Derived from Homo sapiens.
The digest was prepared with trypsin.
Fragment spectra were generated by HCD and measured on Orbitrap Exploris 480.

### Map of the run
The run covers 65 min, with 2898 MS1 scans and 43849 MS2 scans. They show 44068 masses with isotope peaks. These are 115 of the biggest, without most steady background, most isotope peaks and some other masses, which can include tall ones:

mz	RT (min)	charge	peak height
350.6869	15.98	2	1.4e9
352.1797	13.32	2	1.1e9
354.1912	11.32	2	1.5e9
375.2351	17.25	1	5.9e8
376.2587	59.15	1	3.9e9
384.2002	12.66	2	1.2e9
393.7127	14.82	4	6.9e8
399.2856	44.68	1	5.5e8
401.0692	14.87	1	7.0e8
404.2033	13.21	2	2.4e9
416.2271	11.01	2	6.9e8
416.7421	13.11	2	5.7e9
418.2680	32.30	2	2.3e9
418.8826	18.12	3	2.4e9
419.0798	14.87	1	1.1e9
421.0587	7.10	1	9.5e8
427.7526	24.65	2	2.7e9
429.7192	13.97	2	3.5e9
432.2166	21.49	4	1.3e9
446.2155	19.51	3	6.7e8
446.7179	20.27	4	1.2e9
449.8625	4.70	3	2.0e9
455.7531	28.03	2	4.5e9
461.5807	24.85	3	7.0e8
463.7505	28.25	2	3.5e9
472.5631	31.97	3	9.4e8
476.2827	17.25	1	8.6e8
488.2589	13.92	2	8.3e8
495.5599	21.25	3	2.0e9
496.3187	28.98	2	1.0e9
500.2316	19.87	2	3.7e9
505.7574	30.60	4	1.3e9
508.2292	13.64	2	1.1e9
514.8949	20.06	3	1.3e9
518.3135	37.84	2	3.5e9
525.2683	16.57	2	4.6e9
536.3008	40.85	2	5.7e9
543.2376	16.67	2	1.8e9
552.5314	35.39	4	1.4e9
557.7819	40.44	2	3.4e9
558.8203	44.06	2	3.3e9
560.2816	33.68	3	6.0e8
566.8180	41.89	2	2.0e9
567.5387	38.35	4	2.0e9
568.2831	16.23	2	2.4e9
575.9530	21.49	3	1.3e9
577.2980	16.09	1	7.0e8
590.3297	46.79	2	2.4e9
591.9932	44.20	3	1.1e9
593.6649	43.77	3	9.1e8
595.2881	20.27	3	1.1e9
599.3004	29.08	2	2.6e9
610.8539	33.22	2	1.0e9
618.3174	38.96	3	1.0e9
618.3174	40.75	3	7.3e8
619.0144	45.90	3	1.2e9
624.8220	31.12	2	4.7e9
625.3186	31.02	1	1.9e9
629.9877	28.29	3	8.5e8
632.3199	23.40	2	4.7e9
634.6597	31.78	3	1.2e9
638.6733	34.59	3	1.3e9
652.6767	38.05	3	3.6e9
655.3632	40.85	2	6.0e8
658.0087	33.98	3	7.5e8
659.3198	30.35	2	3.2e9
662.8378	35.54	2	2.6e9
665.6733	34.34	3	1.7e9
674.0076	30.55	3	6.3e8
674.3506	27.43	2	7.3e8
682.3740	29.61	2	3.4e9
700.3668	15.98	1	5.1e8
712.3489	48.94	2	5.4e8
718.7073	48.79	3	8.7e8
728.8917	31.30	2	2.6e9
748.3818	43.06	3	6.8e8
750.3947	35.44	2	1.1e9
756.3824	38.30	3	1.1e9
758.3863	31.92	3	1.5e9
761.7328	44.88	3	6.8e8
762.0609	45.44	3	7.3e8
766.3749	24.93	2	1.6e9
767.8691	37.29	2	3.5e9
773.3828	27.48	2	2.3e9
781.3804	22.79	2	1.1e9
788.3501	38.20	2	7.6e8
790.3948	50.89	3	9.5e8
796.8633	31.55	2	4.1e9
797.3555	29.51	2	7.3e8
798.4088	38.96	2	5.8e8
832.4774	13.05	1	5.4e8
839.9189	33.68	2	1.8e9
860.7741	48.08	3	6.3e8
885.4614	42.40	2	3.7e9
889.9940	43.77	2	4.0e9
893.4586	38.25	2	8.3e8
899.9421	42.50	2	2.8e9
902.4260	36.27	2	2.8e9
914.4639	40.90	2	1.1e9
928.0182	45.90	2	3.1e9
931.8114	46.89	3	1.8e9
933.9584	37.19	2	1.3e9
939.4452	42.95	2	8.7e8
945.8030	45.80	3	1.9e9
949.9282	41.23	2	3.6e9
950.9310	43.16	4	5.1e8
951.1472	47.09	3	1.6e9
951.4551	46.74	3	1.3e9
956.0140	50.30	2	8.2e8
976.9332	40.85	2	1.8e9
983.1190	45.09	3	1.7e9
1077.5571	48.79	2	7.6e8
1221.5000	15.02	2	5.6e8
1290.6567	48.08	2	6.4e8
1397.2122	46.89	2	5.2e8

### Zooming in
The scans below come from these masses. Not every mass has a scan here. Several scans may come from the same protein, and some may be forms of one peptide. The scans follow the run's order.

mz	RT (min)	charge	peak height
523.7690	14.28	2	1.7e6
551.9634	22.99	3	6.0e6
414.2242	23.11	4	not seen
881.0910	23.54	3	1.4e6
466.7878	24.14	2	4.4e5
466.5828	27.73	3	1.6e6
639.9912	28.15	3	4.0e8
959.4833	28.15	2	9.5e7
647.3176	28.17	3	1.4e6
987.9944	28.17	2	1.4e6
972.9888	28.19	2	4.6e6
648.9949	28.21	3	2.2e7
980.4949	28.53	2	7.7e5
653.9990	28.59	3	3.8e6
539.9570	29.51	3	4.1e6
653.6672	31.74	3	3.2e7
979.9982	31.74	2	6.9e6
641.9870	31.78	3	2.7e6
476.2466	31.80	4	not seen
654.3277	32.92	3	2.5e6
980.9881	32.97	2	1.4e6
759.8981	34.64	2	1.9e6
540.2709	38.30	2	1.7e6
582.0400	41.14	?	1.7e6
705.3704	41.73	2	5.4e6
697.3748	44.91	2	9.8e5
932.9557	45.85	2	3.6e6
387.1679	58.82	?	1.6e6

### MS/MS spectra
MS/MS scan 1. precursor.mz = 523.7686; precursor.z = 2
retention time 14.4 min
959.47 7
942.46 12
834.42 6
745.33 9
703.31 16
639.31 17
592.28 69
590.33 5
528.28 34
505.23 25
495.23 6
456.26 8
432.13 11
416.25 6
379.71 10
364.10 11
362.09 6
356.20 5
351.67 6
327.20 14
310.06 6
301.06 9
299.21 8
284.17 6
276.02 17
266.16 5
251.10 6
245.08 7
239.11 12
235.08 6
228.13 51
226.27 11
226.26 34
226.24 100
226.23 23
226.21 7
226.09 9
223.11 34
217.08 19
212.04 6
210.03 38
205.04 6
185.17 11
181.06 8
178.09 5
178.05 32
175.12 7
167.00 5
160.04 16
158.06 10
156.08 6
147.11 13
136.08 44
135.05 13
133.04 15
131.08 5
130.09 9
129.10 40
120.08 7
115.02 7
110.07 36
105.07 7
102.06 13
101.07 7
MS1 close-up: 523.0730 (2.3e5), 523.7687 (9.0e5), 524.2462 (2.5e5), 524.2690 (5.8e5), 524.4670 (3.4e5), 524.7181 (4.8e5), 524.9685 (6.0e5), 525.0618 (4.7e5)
Rank 1: GGLVQPGGSM[+15.9949]K
Probability: 65%
Alternative assignments: GGLVQP[+15.9949]GGSMK - 30%
The site of the modification is ambiguous.
Marked peaks, assuming the first: y1 (147.11), y5 (495.23), y6 (592.28), b3 (228.13), b4 (327.20), y1-H2O (129.10), y1-NH3 (130.09), y6-CH4SO (528.28), y7-NH3 (703.31), y7-H2O++ (351.67), a4 (299.21), immonium Q (101.07)

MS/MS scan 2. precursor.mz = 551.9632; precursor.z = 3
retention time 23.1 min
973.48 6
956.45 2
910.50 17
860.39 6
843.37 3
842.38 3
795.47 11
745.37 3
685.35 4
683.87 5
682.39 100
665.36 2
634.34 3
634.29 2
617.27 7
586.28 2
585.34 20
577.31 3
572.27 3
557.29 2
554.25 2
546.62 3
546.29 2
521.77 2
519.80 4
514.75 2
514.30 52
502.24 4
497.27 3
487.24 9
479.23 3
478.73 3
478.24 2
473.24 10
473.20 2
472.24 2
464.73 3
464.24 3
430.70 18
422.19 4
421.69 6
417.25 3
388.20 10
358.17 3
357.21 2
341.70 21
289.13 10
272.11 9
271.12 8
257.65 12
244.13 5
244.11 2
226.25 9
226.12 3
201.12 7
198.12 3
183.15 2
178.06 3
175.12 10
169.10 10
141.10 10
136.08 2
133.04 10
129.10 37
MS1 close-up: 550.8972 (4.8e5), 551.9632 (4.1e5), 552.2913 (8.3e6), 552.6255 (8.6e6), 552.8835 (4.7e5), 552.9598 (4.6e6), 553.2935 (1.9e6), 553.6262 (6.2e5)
Rank 1: C[+57.0215]KVNNKDLPAPIER
Probability: 98%
Marked peaks: y1 (175.12), y3 (417.25), y4 (514.30), y4++ (257.65), y5 (585.34), y6 (682.39), y6++ (341.70), y7 (795.47), y8 (910.50), y9++ (519.80), b2 (289.13), b3 (388.20), b4 (502.24), y4-NH3 (497.27), y6-NH3 (665.36), b2-H2O (271.12), b2-NH3 (272.11), b7-NH3 (842.38), b7-NH3++ (421.69), b8-NH3++ (478.24), a1 (133.04), precursor-NH3+++ (546.29), int. PA-CO (141.10), int. PA (169.10), int. KD (244.13), int. KDL (357.21), int. NKD (358.17), precursor-NH3+++ iso1 (546.62)

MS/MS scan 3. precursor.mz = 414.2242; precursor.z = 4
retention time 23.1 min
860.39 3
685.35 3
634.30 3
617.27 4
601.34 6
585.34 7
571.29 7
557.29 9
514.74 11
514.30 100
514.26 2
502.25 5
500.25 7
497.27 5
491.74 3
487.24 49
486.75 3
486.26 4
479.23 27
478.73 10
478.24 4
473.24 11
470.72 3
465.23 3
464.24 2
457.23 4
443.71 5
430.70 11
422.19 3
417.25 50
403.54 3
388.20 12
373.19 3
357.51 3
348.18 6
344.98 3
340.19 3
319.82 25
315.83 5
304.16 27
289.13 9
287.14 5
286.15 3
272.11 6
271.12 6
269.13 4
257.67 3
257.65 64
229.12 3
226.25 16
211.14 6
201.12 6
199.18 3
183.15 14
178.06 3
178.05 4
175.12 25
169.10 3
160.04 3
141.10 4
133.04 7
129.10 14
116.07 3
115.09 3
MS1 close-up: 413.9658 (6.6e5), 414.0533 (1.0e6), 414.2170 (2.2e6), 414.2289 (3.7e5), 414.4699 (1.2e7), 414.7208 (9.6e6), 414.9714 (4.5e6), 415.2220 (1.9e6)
The same neutral mass as scan 2, in a different charge state and at about the same time. The peaks in common include that scan's b2, b3, b4, y1, y3, y4, y4++ and y5.
Rank 1: C[+57.0215]KVNNKDLPAPIER
Probability: 98%
Marked peaks: y1 (175.12), y2 (304.16), y3 (417.25), y4 (514.30), y4++ (257.65), y5 (585.34), b2 (289.13), b3 (388.20), b4 (502.25), b8++ (486.75), y2-H2O (286.15), y2-NH3 (287.14), y4-NH3 (497.27), b2-H2O (271.12), b2-NH3 (272.11), b8-NH3++ (478.24), a1 (133.04), int. PA-CO (141.10), int. PA (169.10), int. LP-CO (183.15), int. LP (211.14), int. PIE (340.19)

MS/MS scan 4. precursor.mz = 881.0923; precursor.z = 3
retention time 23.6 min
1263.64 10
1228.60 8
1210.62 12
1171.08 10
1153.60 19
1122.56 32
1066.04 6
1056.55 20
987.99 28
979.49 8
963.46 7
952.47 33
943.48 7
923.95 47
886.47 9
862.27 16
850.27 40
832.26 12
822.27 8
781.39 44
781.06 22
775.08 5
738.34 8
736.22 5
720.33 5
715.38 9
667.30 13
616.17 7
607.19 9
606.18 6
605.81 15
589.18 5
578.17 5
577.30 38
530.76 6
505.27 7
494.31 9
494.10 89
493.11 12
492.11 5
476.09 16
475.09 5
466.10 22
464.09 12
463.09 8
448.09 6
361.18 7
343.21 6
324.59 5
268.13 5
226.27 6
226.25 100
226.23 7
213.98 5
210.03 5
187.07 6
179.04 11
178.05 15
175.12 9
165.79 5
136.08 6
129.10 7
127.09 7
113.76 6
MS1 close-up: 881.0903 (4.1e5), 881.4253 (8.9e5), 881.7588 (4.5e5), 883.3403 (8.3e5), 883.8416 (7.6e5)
Rank 1: GEGGPP[+15.9949]GVAGPP[+15.9949]GGSGPAGPP[+15.9949]GP[+15.9949]QGVKGER
Probability: 35%
Source protein: Collagen alpha-1(III) chain (COL3A1, P02461), if the peptide is right
Marked peaks: y1 (175.12), y3 (361.18), y8 (886.47), y10 (1056.55), y11 (1153.60), y11++ (577.30), y12 (1210.62), y12++ (605.81), y20++ (923.95), y21++ (952.47), y22++ (987.99), y24++ (1066.04), y25++ (1122.56), y26++ (1171.08), b2 (187.07), b8 (667.30), b9 (738.34), y13-H2O (1263.64), y17-H2O++ (781.39), b9-H2O (720.33), int. GPP[+15.9949] (268.13)

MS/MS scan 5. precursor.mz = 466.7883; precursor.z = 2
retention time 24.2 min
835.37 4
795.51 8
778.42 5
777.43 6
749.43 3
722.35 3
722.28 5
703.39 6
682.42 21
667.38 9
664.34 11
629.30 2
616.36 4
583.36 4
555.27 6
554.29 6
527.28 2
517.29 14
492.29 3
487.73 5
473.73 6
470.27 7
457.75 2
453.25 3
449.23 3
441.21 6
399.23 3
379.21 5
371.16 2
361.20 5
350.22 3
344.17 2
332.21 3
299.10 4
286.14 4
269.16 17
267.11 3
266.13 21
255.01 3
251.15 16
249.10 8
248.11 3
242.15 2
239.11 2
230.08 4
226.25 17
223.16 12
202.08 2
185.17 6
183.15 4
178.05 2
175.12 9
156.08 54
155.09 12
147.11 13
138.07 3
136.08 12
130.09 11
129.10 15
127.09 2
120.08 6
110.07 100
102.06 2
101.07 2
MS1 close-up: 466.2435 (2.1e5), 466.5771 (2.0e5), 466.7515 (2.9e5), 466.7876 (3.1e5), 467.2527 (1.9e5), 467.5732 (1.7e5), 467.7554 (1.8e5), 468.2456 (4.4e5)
Rank 1: HLVLPPTR
Probability: 99%
Source protein: 5'(3')-deoxyribonucleotidase, cytosolic type (NT5C, Q8TCD5)
Marked peaks: y1 (175.12), y4 (470.27), y5 (583.36), y6 (682.42), y7 (795.51), b2 (251.15), b3 (350.22), y4-NH3 (453.25), b3-H2O (332.21), a2 (223.16), immonium H (110.07)

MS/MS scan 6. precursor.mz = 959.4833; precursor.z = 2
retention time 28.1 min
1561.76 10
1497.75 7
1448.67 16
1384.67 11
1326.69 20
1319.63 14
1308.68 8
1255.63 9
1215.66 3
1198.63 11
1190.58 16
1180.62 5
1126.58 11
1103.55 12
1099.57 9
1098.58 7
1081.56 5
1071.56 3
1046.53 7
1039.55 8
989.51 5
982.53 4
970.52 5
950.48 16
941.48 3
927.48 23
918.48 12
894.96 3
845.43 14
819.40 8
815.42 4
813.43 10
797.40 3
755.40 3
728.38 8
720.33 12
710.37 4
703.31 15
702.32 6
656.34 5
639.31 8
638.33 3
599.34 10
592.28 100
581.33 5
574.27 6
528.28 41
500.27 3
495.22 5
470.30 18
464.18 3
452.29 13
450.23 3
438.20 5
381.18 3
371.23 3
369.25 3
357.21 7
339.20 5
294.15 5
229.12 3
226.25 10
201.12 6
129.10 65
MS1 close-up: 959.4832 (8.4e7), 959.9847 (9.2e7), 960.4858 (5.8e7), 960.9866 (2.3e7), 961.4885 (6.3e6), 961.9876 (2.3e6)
Rank 1: EVKLEESGGGLVQPGGSM[+15.9949]K
Probability: 99%
Marked peaks: y2 (294.15), y3 (381.18), y4 (438.20), y5 (495.22), y6 (592.28), y7 (720.33), y8 (819.40), y10 (989.51), y11 (1046.53), y12 (1103.55), y13 (1190.58), y14 (1319.63), y15 (1448.67), y16 (1561.76), y17++ (845.43), y18++ (894.96), b2 (229.12), b3 (357.21), b4 (470.30), b5 (599.34), b6 (728.38), b7 (815.42), b11 (1099.57), b12 (1198.63), b13 (1326.69), y1-H2O (129.10), y6-CH4SO (528.28), y6-H2O (574.27), y7-CH4SO (656.34), y7-H2O (702.32), y7-NH3 (703.31), y8-CH4SO (755.40), y11-CH4SO (982.53), y12-CH4SO (1039.55), y13-CH4SO (1126.58), y14-CH4SO (1255.63), y15-CH4SO (1384.67), y16-CH4SO (1497.75), y17-CH4SO++ (813.43), b3-H2O (339.20), b4-H2O (452.29), b5-H2O (581.33), b6-H2O (710.37), b7-H2O (797.40), b11-H2O (1081.56), b12-H2O (1180.62), b13-H2O (1308.68), a2 (201.12), a11 (1071.56), precursor-CH4SO++ (927.48), precursor-H2O++ (950.48), int. KLE (371.23), int. KLEE (500.27)

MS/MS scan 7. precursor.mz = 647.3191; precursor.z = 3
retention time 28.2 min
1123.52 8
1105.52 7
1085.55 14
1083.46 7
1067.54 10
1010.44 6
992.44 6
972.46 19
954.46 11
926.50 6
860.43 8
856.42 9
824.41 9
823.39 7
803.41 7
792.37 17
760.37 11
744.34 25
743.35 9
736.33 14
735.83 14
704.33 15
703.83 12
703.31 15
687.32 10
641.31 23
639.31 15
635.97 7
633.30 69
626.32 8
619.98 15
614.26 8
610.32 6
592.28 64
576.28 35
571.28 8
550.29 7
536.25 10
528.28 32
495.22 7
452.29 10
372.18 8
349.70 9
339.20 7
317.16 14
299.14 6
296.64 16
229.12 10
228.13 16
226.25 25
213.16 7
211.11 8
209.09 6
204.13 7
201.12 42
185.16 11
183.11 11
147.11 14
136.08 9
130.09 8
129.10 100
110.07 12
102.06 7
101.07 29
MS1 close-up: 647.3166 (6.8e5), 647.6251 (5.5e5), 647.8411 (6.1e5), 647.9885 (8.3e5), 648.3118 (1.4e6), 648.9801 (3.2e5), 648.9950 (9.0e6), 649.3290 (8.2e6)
Rank 1: no peptide assigned

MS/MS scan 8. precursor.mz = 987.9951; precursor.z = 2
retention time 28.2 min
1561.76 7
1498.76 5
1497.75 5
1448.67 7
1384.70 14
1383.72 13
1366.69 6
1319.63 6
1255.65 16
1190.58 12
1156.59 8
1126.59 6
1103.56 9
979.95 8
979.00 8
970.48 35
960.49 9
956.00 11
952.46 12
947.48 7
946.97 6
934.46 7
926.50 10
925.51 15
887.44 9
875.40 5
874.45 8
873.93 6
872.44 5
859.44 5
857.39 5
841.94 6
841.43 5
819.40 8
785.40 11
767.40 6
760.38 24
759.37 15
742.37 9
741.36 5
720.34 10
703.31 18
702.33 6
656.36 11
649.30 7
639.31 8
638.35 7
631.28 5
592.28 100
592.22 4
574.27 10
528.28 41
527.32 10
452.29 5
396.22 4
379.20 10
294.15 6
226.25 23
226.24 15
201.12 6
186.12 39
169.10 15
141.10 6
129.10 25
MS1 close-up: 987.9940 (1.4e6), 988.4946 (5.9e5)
Against scan 6, this peptide measures about 57.02 Da heavier. Recurring here: that scan's y6, y7, y8, y12, y13, y14, y15 and y16. Shifted by that mass: that scan's b4 to 527.32, b5 to 656.36, b6 to 785.40, b7 to 872.44, b11 to 1156.59.
Rank 1: EVK[+57.0215]LEESGGGLVQPGGSM[+15.9949]K
Probability: 65%
Alternative assignments: E[+57.0215]VKLEESGGGLVQPGGSM[+15.9949]K - 5%
The site of the modification is ambiguous.
Marked peaks, assuming the first: y2 (294.15), y6 (592.28), y7 (720.34), y8 (819.40), y12 (1103.56), y13 (1190.58), y14 (1319.63), y15 (1448.67), y16 (1561.76), y17++ (873.93), b4 (527.32), b5 (656.36), b6 (785.40), b7 (872.44), b11 (1156.59), b12 (1255.65), b13 (1383.72), b17++ (841.43), y1-H2O (129.10), y6-CH4SO (528.28), y6-H2O (574.27), y7-H2O (702.33), y7-NH3 (703.31), y10-CH4SO (925.51), y13-CH4SO (1126.59), y16-CH4SO (1497.75), y17-CH4SO++ (841.94), b3-H2O (396.22), b5-H2O (638.35), b6-H2O (767.40), b13-NH3 (1366.69), a2 (201.12), precursor-CH4SO++ (956.00), precursor-H2O++ (979.00), y16-CH4SO iso1 (1498.76)

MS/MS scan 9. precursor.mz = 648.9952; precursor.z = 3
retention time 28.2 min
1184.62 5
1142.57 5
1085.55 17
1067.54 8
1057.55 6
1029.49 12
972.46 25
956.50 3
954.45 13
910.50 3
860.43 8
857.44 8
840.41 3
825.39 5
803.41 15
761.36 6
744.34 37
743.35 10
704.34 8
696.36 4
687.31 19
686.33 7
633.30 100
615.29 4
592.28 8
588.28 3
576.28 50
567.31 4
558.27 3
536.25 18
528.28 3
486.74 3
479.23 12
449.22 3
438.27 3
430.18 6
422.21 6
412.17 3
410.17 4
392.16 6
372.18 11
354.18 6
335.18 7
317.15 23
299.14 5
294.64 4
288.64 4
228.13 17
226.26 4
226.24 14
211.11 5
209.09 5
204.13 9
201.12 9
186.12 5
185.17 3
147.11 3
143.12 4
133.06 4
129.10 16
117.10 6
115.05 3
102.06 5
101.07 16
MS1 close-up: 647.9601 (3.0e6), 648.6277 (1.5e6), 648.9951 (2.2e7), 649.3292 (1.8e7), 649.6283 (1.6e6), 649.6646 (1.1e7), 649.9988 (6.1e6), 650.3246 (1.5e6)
Rank 1: [+43.0058]-EVKLEESGGGLVQPGGSMK
Probability: 25%
Alternative assignments: EVK[+43.0058]LEESGGGLVQPGGSMK - 5%
The site of the modification is ambiguous.
Marked peaks, assuming the first: y1 (147.11), y4 (422.21), y5 (479.23), y6 (576.28), y6++ (288.64), y7 (704.34), y8 (803.41), b9 (972.46), b9++ (486.74), b10 (1029.49), b11 (1142.57), y1-H2O (129.10), y6-H2O (558.27), y7-H2O (686.33), y7-NH3 (687.31), b7-H2O (840.41), b8-H2O++ (449.22), b9-H2O (954.45), int. GGL (228.13), int. PGGS (299.14), int. LEE (372.18), int. PGGSM (430.18), int. LVQP (438.27), immonium Q (101.07), immonium E (102.06)

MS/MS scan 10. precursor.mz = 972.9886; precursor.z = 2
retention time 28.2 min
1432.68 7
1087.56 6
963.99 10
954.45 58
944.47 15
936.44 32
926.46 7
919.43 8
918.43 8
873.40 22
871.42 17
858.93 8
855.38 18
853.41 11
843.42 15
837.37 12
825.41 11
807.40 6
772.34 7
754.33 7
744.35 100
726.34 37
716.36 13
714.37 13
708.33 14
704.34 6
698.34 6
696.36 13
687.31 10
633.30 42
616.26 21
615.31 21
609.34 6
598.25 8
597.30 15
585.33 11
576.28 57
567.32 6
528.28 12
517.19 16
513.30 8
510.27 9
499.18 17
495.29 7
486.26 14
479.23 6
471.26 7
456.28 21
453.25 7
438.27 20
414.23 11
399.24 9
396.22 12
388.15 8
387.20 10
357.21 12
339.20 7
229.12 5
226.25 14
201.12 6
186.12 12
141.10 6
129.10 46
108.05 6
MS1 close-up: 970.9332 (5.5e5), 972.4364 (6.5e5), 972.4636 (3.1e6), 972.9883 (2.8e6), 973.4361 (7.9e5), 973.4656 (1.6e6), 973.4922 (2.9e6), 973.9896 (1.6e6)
Rank 1: unassigned

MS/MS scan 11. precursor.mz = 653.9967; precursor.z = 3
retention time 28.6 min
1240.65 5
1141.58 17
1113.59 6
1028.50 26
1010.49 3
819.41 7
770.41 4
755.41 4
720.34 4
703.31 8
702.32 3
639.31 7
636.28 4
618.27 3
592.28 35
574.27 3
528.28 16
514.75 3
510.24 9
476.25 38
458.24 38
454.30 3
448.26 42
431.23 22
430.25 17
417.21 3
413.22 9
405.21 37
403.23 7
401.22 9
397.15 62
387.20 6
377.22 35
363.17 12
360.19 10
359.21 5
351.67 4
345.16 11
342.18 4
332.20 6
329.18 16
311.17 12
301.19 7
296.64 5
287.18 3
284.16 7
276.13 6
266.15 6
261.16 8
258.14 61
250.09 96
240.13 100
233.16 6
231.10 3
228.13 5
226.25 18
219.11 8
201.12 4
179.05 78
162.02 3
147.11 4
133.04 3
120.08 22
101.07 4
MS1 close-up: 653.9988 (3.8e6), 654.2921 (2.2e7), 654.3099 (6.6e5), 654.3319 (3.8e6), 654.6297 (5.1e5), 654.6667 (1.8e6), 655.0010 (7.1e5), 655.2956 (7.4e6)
Against scan 6, this peptide measures about 42.02 Da heavier. The peaks in common include that scan's y6, y7 and y8. Shifted by that mass: that scan's b6 to 770.41, b11 to 1141.58, b12 to 1240.65.
Rank 1: [+42.0106]-EVKLEESGGGLVQPGGSM[+15.9949]K
Probability: 90%
Marked peaks: y1 (147.11), y6 (592.28), y6++ (296.64), y7 (720.34), y8 (819.41), b6 (770.41), b10 (1028.50), b10++ (514.75), b11 (1141.58), b12 (1240.65), y3-H2O (363.17), y5-CH4SO (431.23), y6-CH4SO (528.28), y6-H2O (574.27), y7-H2O (702.32), y7-NH3 (703.31), y7-H2O++ (351.67), y8-CH4SO (755.41), y9-NH3++ (458.24), b10-H2O (1010.49), a11 (1113.59), immonium Q (101.07)

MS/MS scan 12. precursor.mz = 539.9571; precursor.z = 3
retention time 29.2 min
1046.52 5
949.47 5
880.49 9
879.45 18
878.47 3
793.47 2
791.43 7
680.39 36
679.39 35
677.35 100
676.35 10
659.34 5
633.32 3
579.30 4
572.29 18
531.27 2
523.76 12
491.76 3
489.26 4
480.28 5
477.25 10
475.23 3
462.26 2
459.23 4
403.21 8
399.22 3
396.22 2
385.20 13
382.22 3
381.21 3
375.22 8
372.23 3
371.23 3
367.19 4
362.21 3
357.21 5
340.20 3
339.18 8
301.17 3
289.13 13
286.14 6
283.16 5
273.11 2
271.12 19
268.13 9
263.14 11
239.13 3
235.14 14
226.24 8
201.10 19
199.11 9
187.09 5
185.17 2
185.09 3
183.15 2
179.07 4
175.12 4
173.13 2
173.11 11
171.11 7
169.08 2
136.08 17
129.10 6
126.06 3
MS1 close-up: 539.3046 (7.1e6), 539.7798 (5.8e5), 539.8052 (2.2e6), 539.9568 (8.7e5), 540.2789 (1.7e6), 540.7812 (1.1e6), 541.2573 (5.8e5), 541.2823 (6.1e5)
Rank 1: VYVLPPPAEEM[+15.9949]TKK
Probability: 60%
Alternative assignments: VYVLPPP[+15.9949]AEEMTKK - 10%
The site of the modification is ambiguous.
Marked peaks, assuming the first: y8 (949.47), y8++ (475.23), y9 (1046.52), y9++ (523.76), y10++ (572.29), b2 (263.14), b3 (362.21), y1-H2O (129.10), y9-CH4SO++ (491.76), a2 (235.14), immonium Y (136.08)

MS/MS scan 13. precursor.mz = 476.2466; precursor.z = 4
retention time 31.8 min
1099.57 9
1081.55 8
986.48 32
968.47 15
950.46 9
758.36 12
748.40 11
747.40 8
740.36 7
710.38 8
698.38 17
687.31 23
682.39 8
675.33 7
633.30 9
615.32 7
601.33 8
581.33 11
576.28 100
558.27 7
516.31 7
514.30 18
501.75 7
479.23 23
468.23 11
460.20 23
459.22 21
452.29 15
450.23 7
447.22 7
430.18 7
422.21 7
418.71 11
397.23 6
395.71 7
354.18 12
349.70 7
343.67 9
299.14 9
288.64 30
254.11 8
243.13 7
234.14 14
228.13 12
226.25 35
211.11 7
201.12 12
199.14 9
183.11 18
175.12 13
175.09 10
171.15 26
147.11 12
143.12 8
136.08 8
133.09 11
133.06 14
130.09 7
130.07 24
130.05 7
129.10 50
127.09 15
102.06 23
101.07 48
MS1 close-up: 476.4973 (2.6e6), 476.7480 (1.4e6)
Relative to scan 6, this peptide measures about 15.99 Da lighter. The peaks in common include that scan's b11. Moved by the same mass: scan 6's y4 to 422.21, y5 to 479.23, y6 to 576.28.
Rank 1: EVKLEESGGGLVQPGGSMK
Probability: 90%
Marked peaks: y1 (147.11), y4 (422.21), y5 (479.23), y6 (576.28), y6++ (288.64), b10 (986.48), b11 (1099.57), y1-H2O (129.10), y1-NH3 (130.09), y6-H2O (558.27), y7-NH3 (687.31), y7-H2O++ (343.67), y9-NH3++ (450.23), b2-H2O (211.11), b4-H2O (452.29), b5-H2O (581.33), b6-H2O (710.38), b10-H2O (968.47), b11-H2O (1081.55), a1 (102.06), a2 (201.12), int. GGL (228.13), int. PGGS (299.14), int. PGGSM (430.18), immonium Q (101.07)

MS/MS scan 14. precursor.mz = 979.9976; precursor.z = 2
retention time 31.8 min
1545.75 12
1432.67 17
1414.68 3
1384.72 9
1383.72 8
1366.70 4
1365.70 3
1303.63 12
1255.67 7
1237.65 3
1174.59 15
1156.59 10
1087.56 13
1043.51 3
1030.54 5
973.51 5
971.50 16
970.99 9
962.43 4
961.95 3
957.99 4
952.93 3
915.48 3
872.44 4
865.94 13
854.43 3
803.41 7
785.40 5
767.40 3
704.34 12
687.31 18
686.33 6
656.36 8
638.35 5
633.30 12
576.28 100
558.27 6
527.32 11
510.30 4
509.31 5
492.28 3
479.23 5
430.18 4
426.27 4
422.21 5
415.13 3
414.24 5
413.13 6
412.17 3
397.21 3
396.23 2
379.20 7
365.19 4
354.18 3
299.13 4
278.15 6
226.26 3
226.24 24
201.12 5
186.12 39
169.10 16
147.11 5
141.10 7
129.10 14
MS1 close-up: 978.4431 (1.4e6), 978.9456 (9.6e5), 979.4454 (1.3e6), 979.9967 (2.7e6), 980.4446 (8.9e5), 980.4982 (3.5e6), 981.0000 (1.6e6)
Compared with scan 13, this peptide measures about 57.02 Da heavier. Shared peaks include that scan's y1, y4, y5 and y6. Moved by the same mass: scan 13's b10 to 1043.51, b11 to 1156.59.
Rank 1: EVK[+57.0215]LEESGGGLVQPGGSMK
Probability: 75%
Marked peaks: y1 (147.11), y2 (278.15), y3 (365.19), y4 (422.21), y5 (479.23), y6 (576.28), y7 (704.34), y8 (803.41), y10 (973.51), y11 (1030.54), y12 (1087.56), y13 (1174.59), y14 (1303.63), y15 (1432.67), y16 (1545.75), y17++ (865.94), y18++ (915.48), b3 (414.24), b4 (527.32), b5 (656.36), b6 (785.40), b7 (872.44), b10 (1043.51), b11 (1156.59), b12 (1255.67), b13 (1383.72), y1-H2O (129.10), y6-H2O (558.27), y7-H2O (686.33), y7-NH3 (687.31), b3-H2O (396.23), b3-NH3 (397.21), b4-H2O (509.31), b4-NH3 (510.30), b5-H2O (638.35), b6-H2O (767.40), b7-H2O (854.43), b12-H2O (1237.65), b13-H2O (1365.70), a2 (201.12), precursor-H2O++ (970.99), int. PGGS (299.13), int. PGGSM (430.18), precursor-H2O++ iso1 (971.50), b13-H2O iso1 (1366.70), b13 iso1 (1384.72)

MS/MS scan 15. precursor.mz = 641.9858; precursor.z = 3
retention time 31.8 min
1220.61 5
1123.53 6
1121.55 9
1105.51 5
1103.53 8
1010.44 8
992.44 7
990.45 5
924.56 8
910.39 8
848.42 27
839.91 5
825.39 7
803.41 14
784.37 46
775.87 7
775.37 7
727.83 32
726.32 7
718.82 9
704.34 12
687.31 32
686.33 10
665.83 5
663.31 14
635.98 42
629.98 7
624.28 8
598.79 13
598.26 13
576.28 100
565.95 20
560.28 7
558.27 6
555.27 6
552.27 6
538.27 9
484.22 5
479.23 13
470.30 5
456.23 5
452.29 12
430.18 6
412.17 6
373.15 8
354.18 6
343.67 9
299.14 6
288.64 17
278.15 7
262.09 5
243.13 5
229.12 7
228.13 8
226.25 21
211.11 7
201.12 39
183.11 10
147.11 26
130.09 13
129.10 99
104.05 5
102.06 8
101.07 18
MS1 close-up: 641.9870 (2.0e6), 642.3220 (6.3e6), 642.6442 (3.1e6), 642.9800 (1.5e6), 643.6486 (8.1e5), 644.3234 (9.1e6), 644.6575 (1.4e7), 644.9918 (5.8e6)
Rank 1: no reliable match

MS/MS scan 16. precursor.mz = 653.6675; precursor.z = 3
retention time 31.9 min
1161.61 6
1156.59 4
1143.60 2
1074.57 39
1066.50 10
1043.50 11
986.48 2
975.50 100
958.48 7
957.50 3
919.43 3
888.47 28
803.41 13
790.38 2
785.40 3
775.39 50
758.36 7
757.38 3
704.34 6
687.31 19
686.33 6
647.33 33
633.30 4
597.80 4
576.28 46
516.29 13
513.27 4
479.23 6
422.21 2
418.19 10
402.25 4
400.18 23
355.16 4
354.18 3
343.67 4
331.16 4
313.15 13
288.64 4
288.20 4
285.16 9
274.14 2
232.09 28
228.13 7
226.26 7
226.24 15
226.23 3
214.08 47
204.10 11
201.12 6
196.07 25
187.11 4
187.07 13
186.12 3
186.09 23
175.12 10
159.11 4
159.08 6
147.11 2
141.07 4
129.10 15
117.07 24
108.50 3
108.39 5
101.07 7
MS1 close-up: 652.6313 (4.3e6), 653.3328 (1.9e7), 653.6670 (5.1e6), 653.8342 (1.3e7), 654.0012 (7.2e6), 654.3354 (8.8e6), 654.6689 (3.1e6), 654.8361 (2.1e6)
Against scan 13, this peptide measures about 57.02 Da heavier. Shared peaks include scan 13's y1, y4, y5, y6 and y6++. Moved by the same mass: that scan's b10 to 1043.50, b11 to 1156.59.
Rank 1: [+57.0215]-EVKLEESGGGLVQPGGSMK
Probability: 80%
Marked peaks: y1 (147.11), y4 (422.21), y5 (479.23), y6 (576.28), y6++ (288.64), y7 (704.34), y8 (803.41), b1 (187.07), b6 (785.40), b9 (986.48), b10 (1043.50), b11 (1156.59), y1-H2O (129.10), y7-H2O (686.33), y7-NH3 (687.31), y7-H2O++ (343.67), a1 (159.08), a9 (958.48), immonium Q (101.07)

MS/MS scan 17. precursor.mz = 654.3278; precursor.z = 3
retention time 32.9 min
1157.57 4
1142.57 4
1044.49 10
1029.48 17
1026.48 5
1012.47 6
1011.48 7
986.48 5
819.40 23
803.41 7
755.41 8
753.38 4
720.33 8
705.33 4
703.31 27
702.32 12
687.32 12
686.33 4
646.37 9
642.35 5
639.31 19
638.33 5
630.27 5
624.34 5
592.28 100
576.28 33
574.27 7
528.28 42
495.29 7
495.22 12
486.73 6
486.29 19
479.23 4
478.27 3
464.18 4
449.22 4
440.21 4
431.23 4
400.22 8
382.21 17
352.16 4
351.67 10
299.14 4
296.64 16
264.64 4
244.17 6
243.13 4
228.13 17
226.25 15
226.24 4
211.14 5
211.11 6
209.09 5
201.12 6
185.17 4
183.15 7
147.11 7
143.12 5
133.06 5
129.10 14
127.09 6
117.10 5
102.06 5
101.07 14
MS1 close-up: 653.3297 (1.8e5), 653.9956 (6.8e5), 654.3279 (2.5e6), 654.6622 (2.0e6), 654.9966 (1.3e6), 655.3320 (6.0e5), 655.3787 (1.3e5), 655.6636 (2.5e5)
Against scan 6, this peptide measures about 43.01 Da heavier. Shared peaks include that scan's y6, y7 and y8. Moved by the same mass: that scan's b3 to 400.22, b5 to 642.35, b11 to 1142.57.
Rank 1: EVK[+43.0058]LEESGGGLVQP[+15.9949]GGSMK
Probability: 60%
Alternative assignments: EVK[+43.0058]LEESGGGLVQPGGSM[+15.9949]K - 20%; [+43.0058]-EVKLEESGGGLVQPGGSM[+15.9949]K - 10%
The site of the modification is ambiguous.
Marked peaks, assuming the first: y1 (147.11), y5 (479.23), y6 (592.28), y6++ (296.64), y7 (720.33), y8 (819.40), b3 (400.22), b5 (642.35), b9++ (486.73), b10 (1029.48), b11 (1142.57), y1-H2O (129.10), y6-H2O (574.27), y7-H2O (702.32), y7-NH3 (703.31), y7-H2O++ (351.67), b2-H2O (211.11), b3-H2O (382.21), b4-H2O (495.29), b5-H2O (624.34), b6-H2O (753.38), b8-H2O++ (449.22), b10-H2O (1011.48), b10-NH3 (1012.47), a1 (102.06), a2 (201.12), int. VQ (228.13), int. LE (243.13), int. QP[+15.9949]G (299.14), immonium Q (101.07)

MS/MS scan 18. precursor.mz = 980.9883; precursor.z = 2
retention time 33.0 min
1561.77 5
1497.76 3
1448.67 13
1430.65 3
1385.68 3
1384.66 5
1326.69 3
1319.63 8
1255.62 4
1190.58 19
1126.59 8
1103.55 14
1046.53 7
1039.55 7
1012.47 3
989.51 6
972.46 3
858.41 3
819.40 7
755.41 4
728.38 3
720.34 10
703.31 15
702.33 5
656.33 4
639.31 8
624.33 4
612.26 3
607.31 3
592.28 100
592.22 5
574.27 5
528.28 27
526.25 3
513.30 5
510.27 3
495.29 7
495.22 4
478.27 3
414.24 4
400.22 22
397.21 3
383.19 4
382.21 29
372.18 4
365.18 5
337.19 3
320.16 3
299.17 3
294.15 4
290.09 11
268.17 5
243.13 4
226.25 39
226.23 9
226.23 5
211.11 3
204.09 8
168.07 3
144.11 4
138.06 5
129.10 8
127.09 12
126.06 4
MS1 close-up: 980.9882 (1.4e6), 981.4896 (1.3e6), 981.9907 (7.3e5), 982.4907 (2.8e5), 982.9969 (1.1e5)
Compared with scan 6, the neutral mass is about 43.01 Da heavier. Recurring here: scan 6's y8, y10, y11, y12, y13, y14, y15 and y16. Shifted by that mass: scan 6's b3 to 400.22, b4 to 513.30, b7 to 858.41.
Rank 1: EVK[+43.0058]LEESGGGLVQPGGSM[+15.9949]K
Probability: 75%
Alternative assignments: EVK[+43.0058]LEESGGGLVQP[+15.9949]GGSMK - 15%
The site of the modification is ambiguous.
Marked peaks, assuming the first: y2 (294.15), y5 (495.22), y6 (592.28), y7 (720.34), y8 (819.40), y10 (989.51), y11 (1046.53), y12 (1103.55), y13 (1190.58), y14 (1319.63), y15 (1448.67), y16 (1561.77), b3 (400.22), b4 (513.30), b7 (858.41), b9 (972.46), y1-H2O (129.10), y6-CH4SO (528.28), y6-H2O (574.27), y7-CH4SO (656.33), y7-H2O (702.33), y7-NH3 (703.31), y8-CH4SO (755.41), y12-CH4SO (1039.55), y13-CH4SO (1126.59), y14-CH4SO (1255.62), y15-H2O (1430.65), y16-CH4SO (1497.76), b2-H2O (211.11), b3-H2O (382.21), b3-NH3 (383.19), b4-H2O (495.29), b5-H2O (624.33), b10-NH3 (1012.47), int. LE (243.13), int. LEE (372.18), int. K[+43.0058]LE (414.24)

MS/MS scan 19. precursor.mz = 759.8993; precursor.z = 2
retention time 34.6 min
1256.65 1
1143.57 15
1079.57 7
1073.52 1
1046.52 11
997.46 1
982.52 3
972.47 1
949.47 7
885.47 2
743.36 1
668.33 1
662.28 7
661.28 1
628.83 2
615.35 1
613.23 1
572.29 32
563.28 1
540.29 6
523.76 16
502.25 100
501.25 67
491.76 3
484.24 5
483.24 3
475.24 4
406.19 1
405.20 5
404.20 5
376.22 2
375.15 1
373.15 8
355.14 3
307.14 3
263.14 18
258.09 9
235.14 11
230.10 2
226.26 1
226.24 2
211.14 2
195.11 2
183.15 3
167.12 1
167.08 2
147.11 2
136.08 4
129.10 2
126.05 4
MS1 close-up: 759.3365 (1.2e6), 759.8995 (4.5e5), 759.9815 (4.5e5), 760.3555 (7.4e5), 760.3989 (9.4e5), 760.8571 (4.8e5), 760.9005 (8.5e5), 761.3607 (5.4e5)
Rank 1: YVLPPPAEEM[+15.9949]TKK
Probability: 65%
Alternative assignments: YVLPPP[+15.9949]AEEMTKK - 10%
The site of the modification is ambiguous.
Marked peaks, assuming the first: y1 (147.11), y8 (949.47), y8++ (475.24), y9 (1046.52), y9++ (523.76), y10 (1143.57), y10++ (572.29), y11 (1256.65), y11++ (628.83), b2 (263.14), b3 (376.22), y1-H2O (129.10), y8-CH4SO (885.47), y9-CH4SO (982.52), y9-CH4SO++ (491.76), y10-CH4SO (1079.57), y10-CH4SO++ (540.29), y10-H2O++ (563.28), a2 (235.14), immonium Y (136.08)

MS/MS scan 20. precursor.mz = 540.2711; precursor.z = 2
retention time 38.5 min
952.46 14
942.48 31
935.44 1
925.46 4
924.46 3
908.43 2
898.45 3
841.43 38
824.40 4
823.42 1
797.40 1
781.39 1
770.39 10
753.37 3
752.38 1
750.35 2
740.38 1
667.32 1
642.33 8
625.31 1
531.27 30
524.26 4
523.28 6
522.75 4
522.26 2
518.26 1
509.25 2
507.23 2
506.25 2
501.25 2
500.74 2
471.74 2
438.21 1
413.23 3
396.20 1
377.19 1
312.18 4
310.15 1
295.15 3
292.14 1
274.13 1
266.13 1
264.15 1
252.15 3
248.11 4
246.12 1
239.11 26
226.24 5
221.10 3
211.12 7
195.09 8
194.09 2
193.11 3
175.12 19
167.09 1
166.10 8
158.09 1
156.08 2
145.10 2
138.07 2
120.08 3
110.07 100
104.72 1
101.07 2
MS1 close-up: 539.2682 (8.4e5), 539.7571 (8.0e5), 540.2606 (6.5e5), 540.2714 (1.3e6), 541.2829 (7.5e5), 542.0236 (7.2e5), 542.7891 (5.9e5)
Rank 1: HTAQTQTHR
Probability: 99%
Marked peaks: y1 (175.12), y2 (312.18), y3 (413.23), y5 (642.33), y6 (770.39), y7 (841.43), y8 (942.48), y8++ (471.74), b2 (239.11), b3 (310.15), b4 (438.21), b6 (667.32), y1-NH3 (158.09), y2-NH3 (295.15), y3-NH3 (396.20), y4-H2O (523.28), y4-NH3 (524.26), y5-NH3 (625.31), y6-H2O (752.38), y6-NH3 (753.37), y6-NH3++ (377.19), y7-H2O (823.42), y7-NH3 (824.40), y8-H2O (924.46), y8-NH3 (925.46), b2-H2O (221.10), b3-H2O (292.14), b7-H2O (750.35), a2 (211.12), precursor-H2O++ (531.27), immonium Q (101.07), immonium H (110.07)

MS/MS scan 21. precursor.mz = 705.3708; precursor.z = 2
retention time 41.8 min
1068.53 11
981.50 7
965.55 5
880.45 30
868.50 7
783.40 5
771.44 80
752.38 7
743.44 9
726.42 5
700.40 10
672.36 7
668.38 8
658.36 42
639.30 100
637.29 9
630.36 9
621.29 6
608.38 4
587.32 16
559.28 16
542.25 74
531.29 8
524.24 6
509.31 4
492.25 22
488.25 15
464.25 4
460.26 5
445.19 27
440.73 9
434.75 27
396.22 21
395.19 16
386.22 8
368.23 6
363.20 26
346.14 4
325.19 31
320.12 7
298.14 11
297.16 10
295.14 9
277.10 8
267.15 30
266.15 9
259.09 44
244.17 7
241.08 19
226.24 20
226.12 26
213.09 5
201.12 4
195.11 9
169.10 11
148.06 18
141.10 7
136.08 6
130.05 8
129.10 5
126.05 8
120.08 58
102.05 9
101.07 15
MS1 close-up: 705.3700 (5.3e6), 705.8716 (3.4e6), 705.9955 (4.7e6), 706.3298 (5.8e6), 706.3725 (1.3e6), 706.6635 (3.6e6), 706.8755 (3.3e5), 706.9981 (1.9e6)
Rank 1: APQVYVLPPPAEE
Probability: 99%
Marked peaks: y1 (148.06), y2 (277.10), y4 (445.19), y5 (542.25), y6 (639.30), y7 (752.38), b2 (169.10), b3 (297.16), b4 (396.22), b5 (559.28), b6 (658.36), b7 (771.44), b8 (868.50), b9 (965.55), y1-H2O (130.05), y2-H2O (259.09), y5-H2O (524.24), y6-H2O (621.29), a2 (141.10), a4 (368.23), a5 (531.29), a6 (630.36), a7 (743.44), int. PP (195.11), int. PQ (226.12), int. PPA (266.15), int. PAE (298.14), int. PQV (325.19), int. PPPA (363.20), int. PPAE (395.19), int. PQVY (488.25), int. PPPAE (492.25), int. PQVYV (587.32), int. PQVYVL (700.40), immonium Q (101.07), immonium E (102.05), immonium Y (136.08)

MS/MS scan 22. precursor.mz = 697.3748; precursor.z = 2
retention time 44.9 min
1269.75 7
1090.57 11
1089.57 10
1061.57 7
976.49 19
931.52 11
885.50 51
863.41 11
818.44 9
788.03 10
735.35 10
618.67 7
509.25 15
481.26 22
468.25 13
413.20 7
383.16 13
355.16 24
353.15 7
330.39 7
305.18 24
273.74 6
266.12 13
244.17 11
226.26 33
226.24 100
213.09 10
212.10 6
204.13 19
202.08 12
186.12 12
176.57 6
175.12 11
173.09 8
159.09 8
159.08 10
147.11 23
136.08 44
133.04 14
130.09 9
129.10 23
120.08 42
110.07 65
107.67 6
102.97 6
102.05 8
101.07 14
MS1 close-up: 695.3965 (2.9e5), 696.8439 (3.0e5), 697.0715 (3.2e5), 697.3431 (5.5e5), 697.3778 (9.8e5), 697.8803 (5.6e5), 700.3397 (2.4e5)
Rank 1: Q[-17.0265]LFHPEQLITGK
Probability: 70%
Source protein: Tubulin alpha-1A chain (TUBA1A, Q71U36) (or a close relative), if the peptide is right
Marked peaks: y1 (147.11), y2 (204.13), y3 (305.18), y8 (885.50), b4 (509.25), b6 (735.35), b7 (863.41), b8 (976.49), b9 (1089.57), y1-H2O (129.10), y1-NH3 (130.09), y2-H2O (186.12), b3-NH3 (355.16), a4 (481.26), int. PEQL (468.25), immonium Q (101.07), immonium E (102.05), immonium H (110.07), immonium F (120.08), b9 iso1 (1090.57)

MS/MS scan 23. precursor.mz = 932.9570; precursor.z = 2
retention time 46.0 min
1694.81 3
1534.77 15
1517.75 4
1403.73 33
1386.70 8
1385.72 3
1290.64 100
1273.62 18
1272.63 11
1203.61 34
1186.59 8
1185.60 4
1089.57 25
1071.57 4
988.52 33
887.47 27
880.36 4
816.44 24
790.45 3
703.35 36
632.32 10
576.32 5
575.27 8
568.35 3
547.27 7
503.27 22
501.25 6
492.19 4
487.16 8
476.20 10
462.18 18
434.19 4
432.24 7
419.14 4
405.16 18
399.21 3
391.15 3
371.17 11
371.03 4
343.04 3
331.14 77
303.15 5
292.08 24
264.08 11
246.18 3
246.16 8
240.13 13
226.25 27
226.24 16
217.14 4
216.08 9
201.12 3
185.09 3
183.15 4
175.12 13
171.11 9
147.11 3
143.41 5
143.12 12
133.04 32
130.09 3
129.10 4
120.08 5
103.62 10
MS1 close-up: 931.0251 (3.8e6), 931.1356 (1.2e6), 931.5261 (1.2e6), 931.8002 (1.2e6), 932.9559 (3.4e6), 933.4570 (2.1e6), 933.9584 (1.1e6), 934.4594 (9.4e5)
Rank 1: AVC[+57.0215]MLSNTTAIAEAWAR
Probability: 99%
Source protein: Tubulin alpha-1A chain (TUBA1A, Q71U36) (or a close relative)
Marked peaks: y1 (175.12), y2 (246.16), y3 (432.24), y4 (503.27), y5 (632.32), y6 (703.35), y7 (816.44), y8 (887.47), y9 (988.52), y10 (1089.57), y11 (1203.61), y12 (1290.64), y13 (1403.73), y14 (1534.77), y15 (1694.81), b2 (171.11), b3 (331.14), b4 (462.18), b5 (575.27), y10-H2O (1071.57), y11-H2O (1185.60), y11-NH3 (1186.59), y12-H2O (1272.63), y12-NH3 (1273.62), y13-H2O (1385.72), y13-NH3 (1386.70), y14-NH3 (1517.75), a2 (143.12), a3 (303.15), a4 (434.19), a5 (547.27), int. LS (201.12), int. C[+57.0215]M-CO (264.08), int. C[+57.0215]M (292.08), int. VC[+57.0215]M (391.15), int. C[+57.0215]ML (405.16), int. C[+57.0215]MLS (492.19), immonium C(cam) (133.04)

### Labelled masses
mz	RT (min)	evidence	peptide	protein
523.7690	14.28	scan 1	GGLVQPGGSM[+15.9949]K (site uncertain)	-
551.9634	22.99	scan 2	C[+57.0215]KVNNKDLPAPIER	-
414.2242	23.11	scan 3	C[+57.0215]KVNNKDLPAPIER	-
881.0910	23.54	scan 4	GEGGPP[+15.9949]GVAGPP[+15.9949]GGSGPAGPP[+15.9949]GP[+15.9949]QGVKGER (only a guess)	COL3A1, if the peptide is right
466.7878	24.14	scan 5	HLVLPPTR	NT5C
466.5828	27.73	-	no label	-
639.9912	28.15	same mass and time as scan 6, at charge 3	EVKLEESGGGLVQPGGSM[+15.9949]K	-
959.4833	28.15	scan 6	EVKLEESGGGLVQPGGSM[+15.9949]K	-
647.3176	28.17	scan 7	no label	-
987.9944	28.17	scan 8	EVK[+57.0215]LEESGGGLVQPGGSM[+15.9949]K (uncertain)	-
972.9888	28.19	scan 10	no label	-
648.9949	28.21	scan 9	[+43.0058]-EVKLEESGGGLVQPGGSMK (only a guess)	-
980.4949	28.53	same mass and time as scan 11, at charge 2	[+42.0106]-EVKLEESGGGLVQPGGSM[+15.9949]K	-
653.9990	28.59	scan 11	[+42.0106]-EVKLEESGGGLVQPGGSM[+15.9949]K	-
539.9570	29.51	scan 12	VYVLPPPAEEM[+15.9949]TKK (uncertain)	-
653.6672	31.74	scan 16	[+57.0215]-EVKLEESGGGLVQPGGSMK (uncertain)	-
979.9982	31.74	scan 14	EVK[+57.0215]LEESGGGLVQPGGSMK (uncertain)	-
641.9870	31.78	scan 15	no label	-
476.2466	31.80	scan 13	EVKLEESGGGLVQPGGSMK	-
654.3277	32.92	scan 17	EVK[+43.0058]LEESGGGLVQP[+15.9949]GGSMK (site uncertain)	-
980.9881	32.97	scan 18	EVK[+43.0058]LEESGGGLVQPGGSM[+15.9949]K (site uncertain)	-
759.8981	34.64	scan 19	YVLPPPAEEM[+15.9949]TKK (uncertain)	-
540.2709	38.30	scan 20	HTAQTQTHR	-
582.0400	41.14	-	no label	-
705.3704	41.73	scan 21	APQVYVLPPPAEE	-
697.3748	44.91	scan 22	Q[-17.0265]LFHPEQLITGK (uncertain)	TUBA1A (or a close relative), if the peptide is right
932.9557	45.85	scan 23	AVC[+57.0215]MLSNTTAIAEAWAR	TUBA1A (or a close relative)
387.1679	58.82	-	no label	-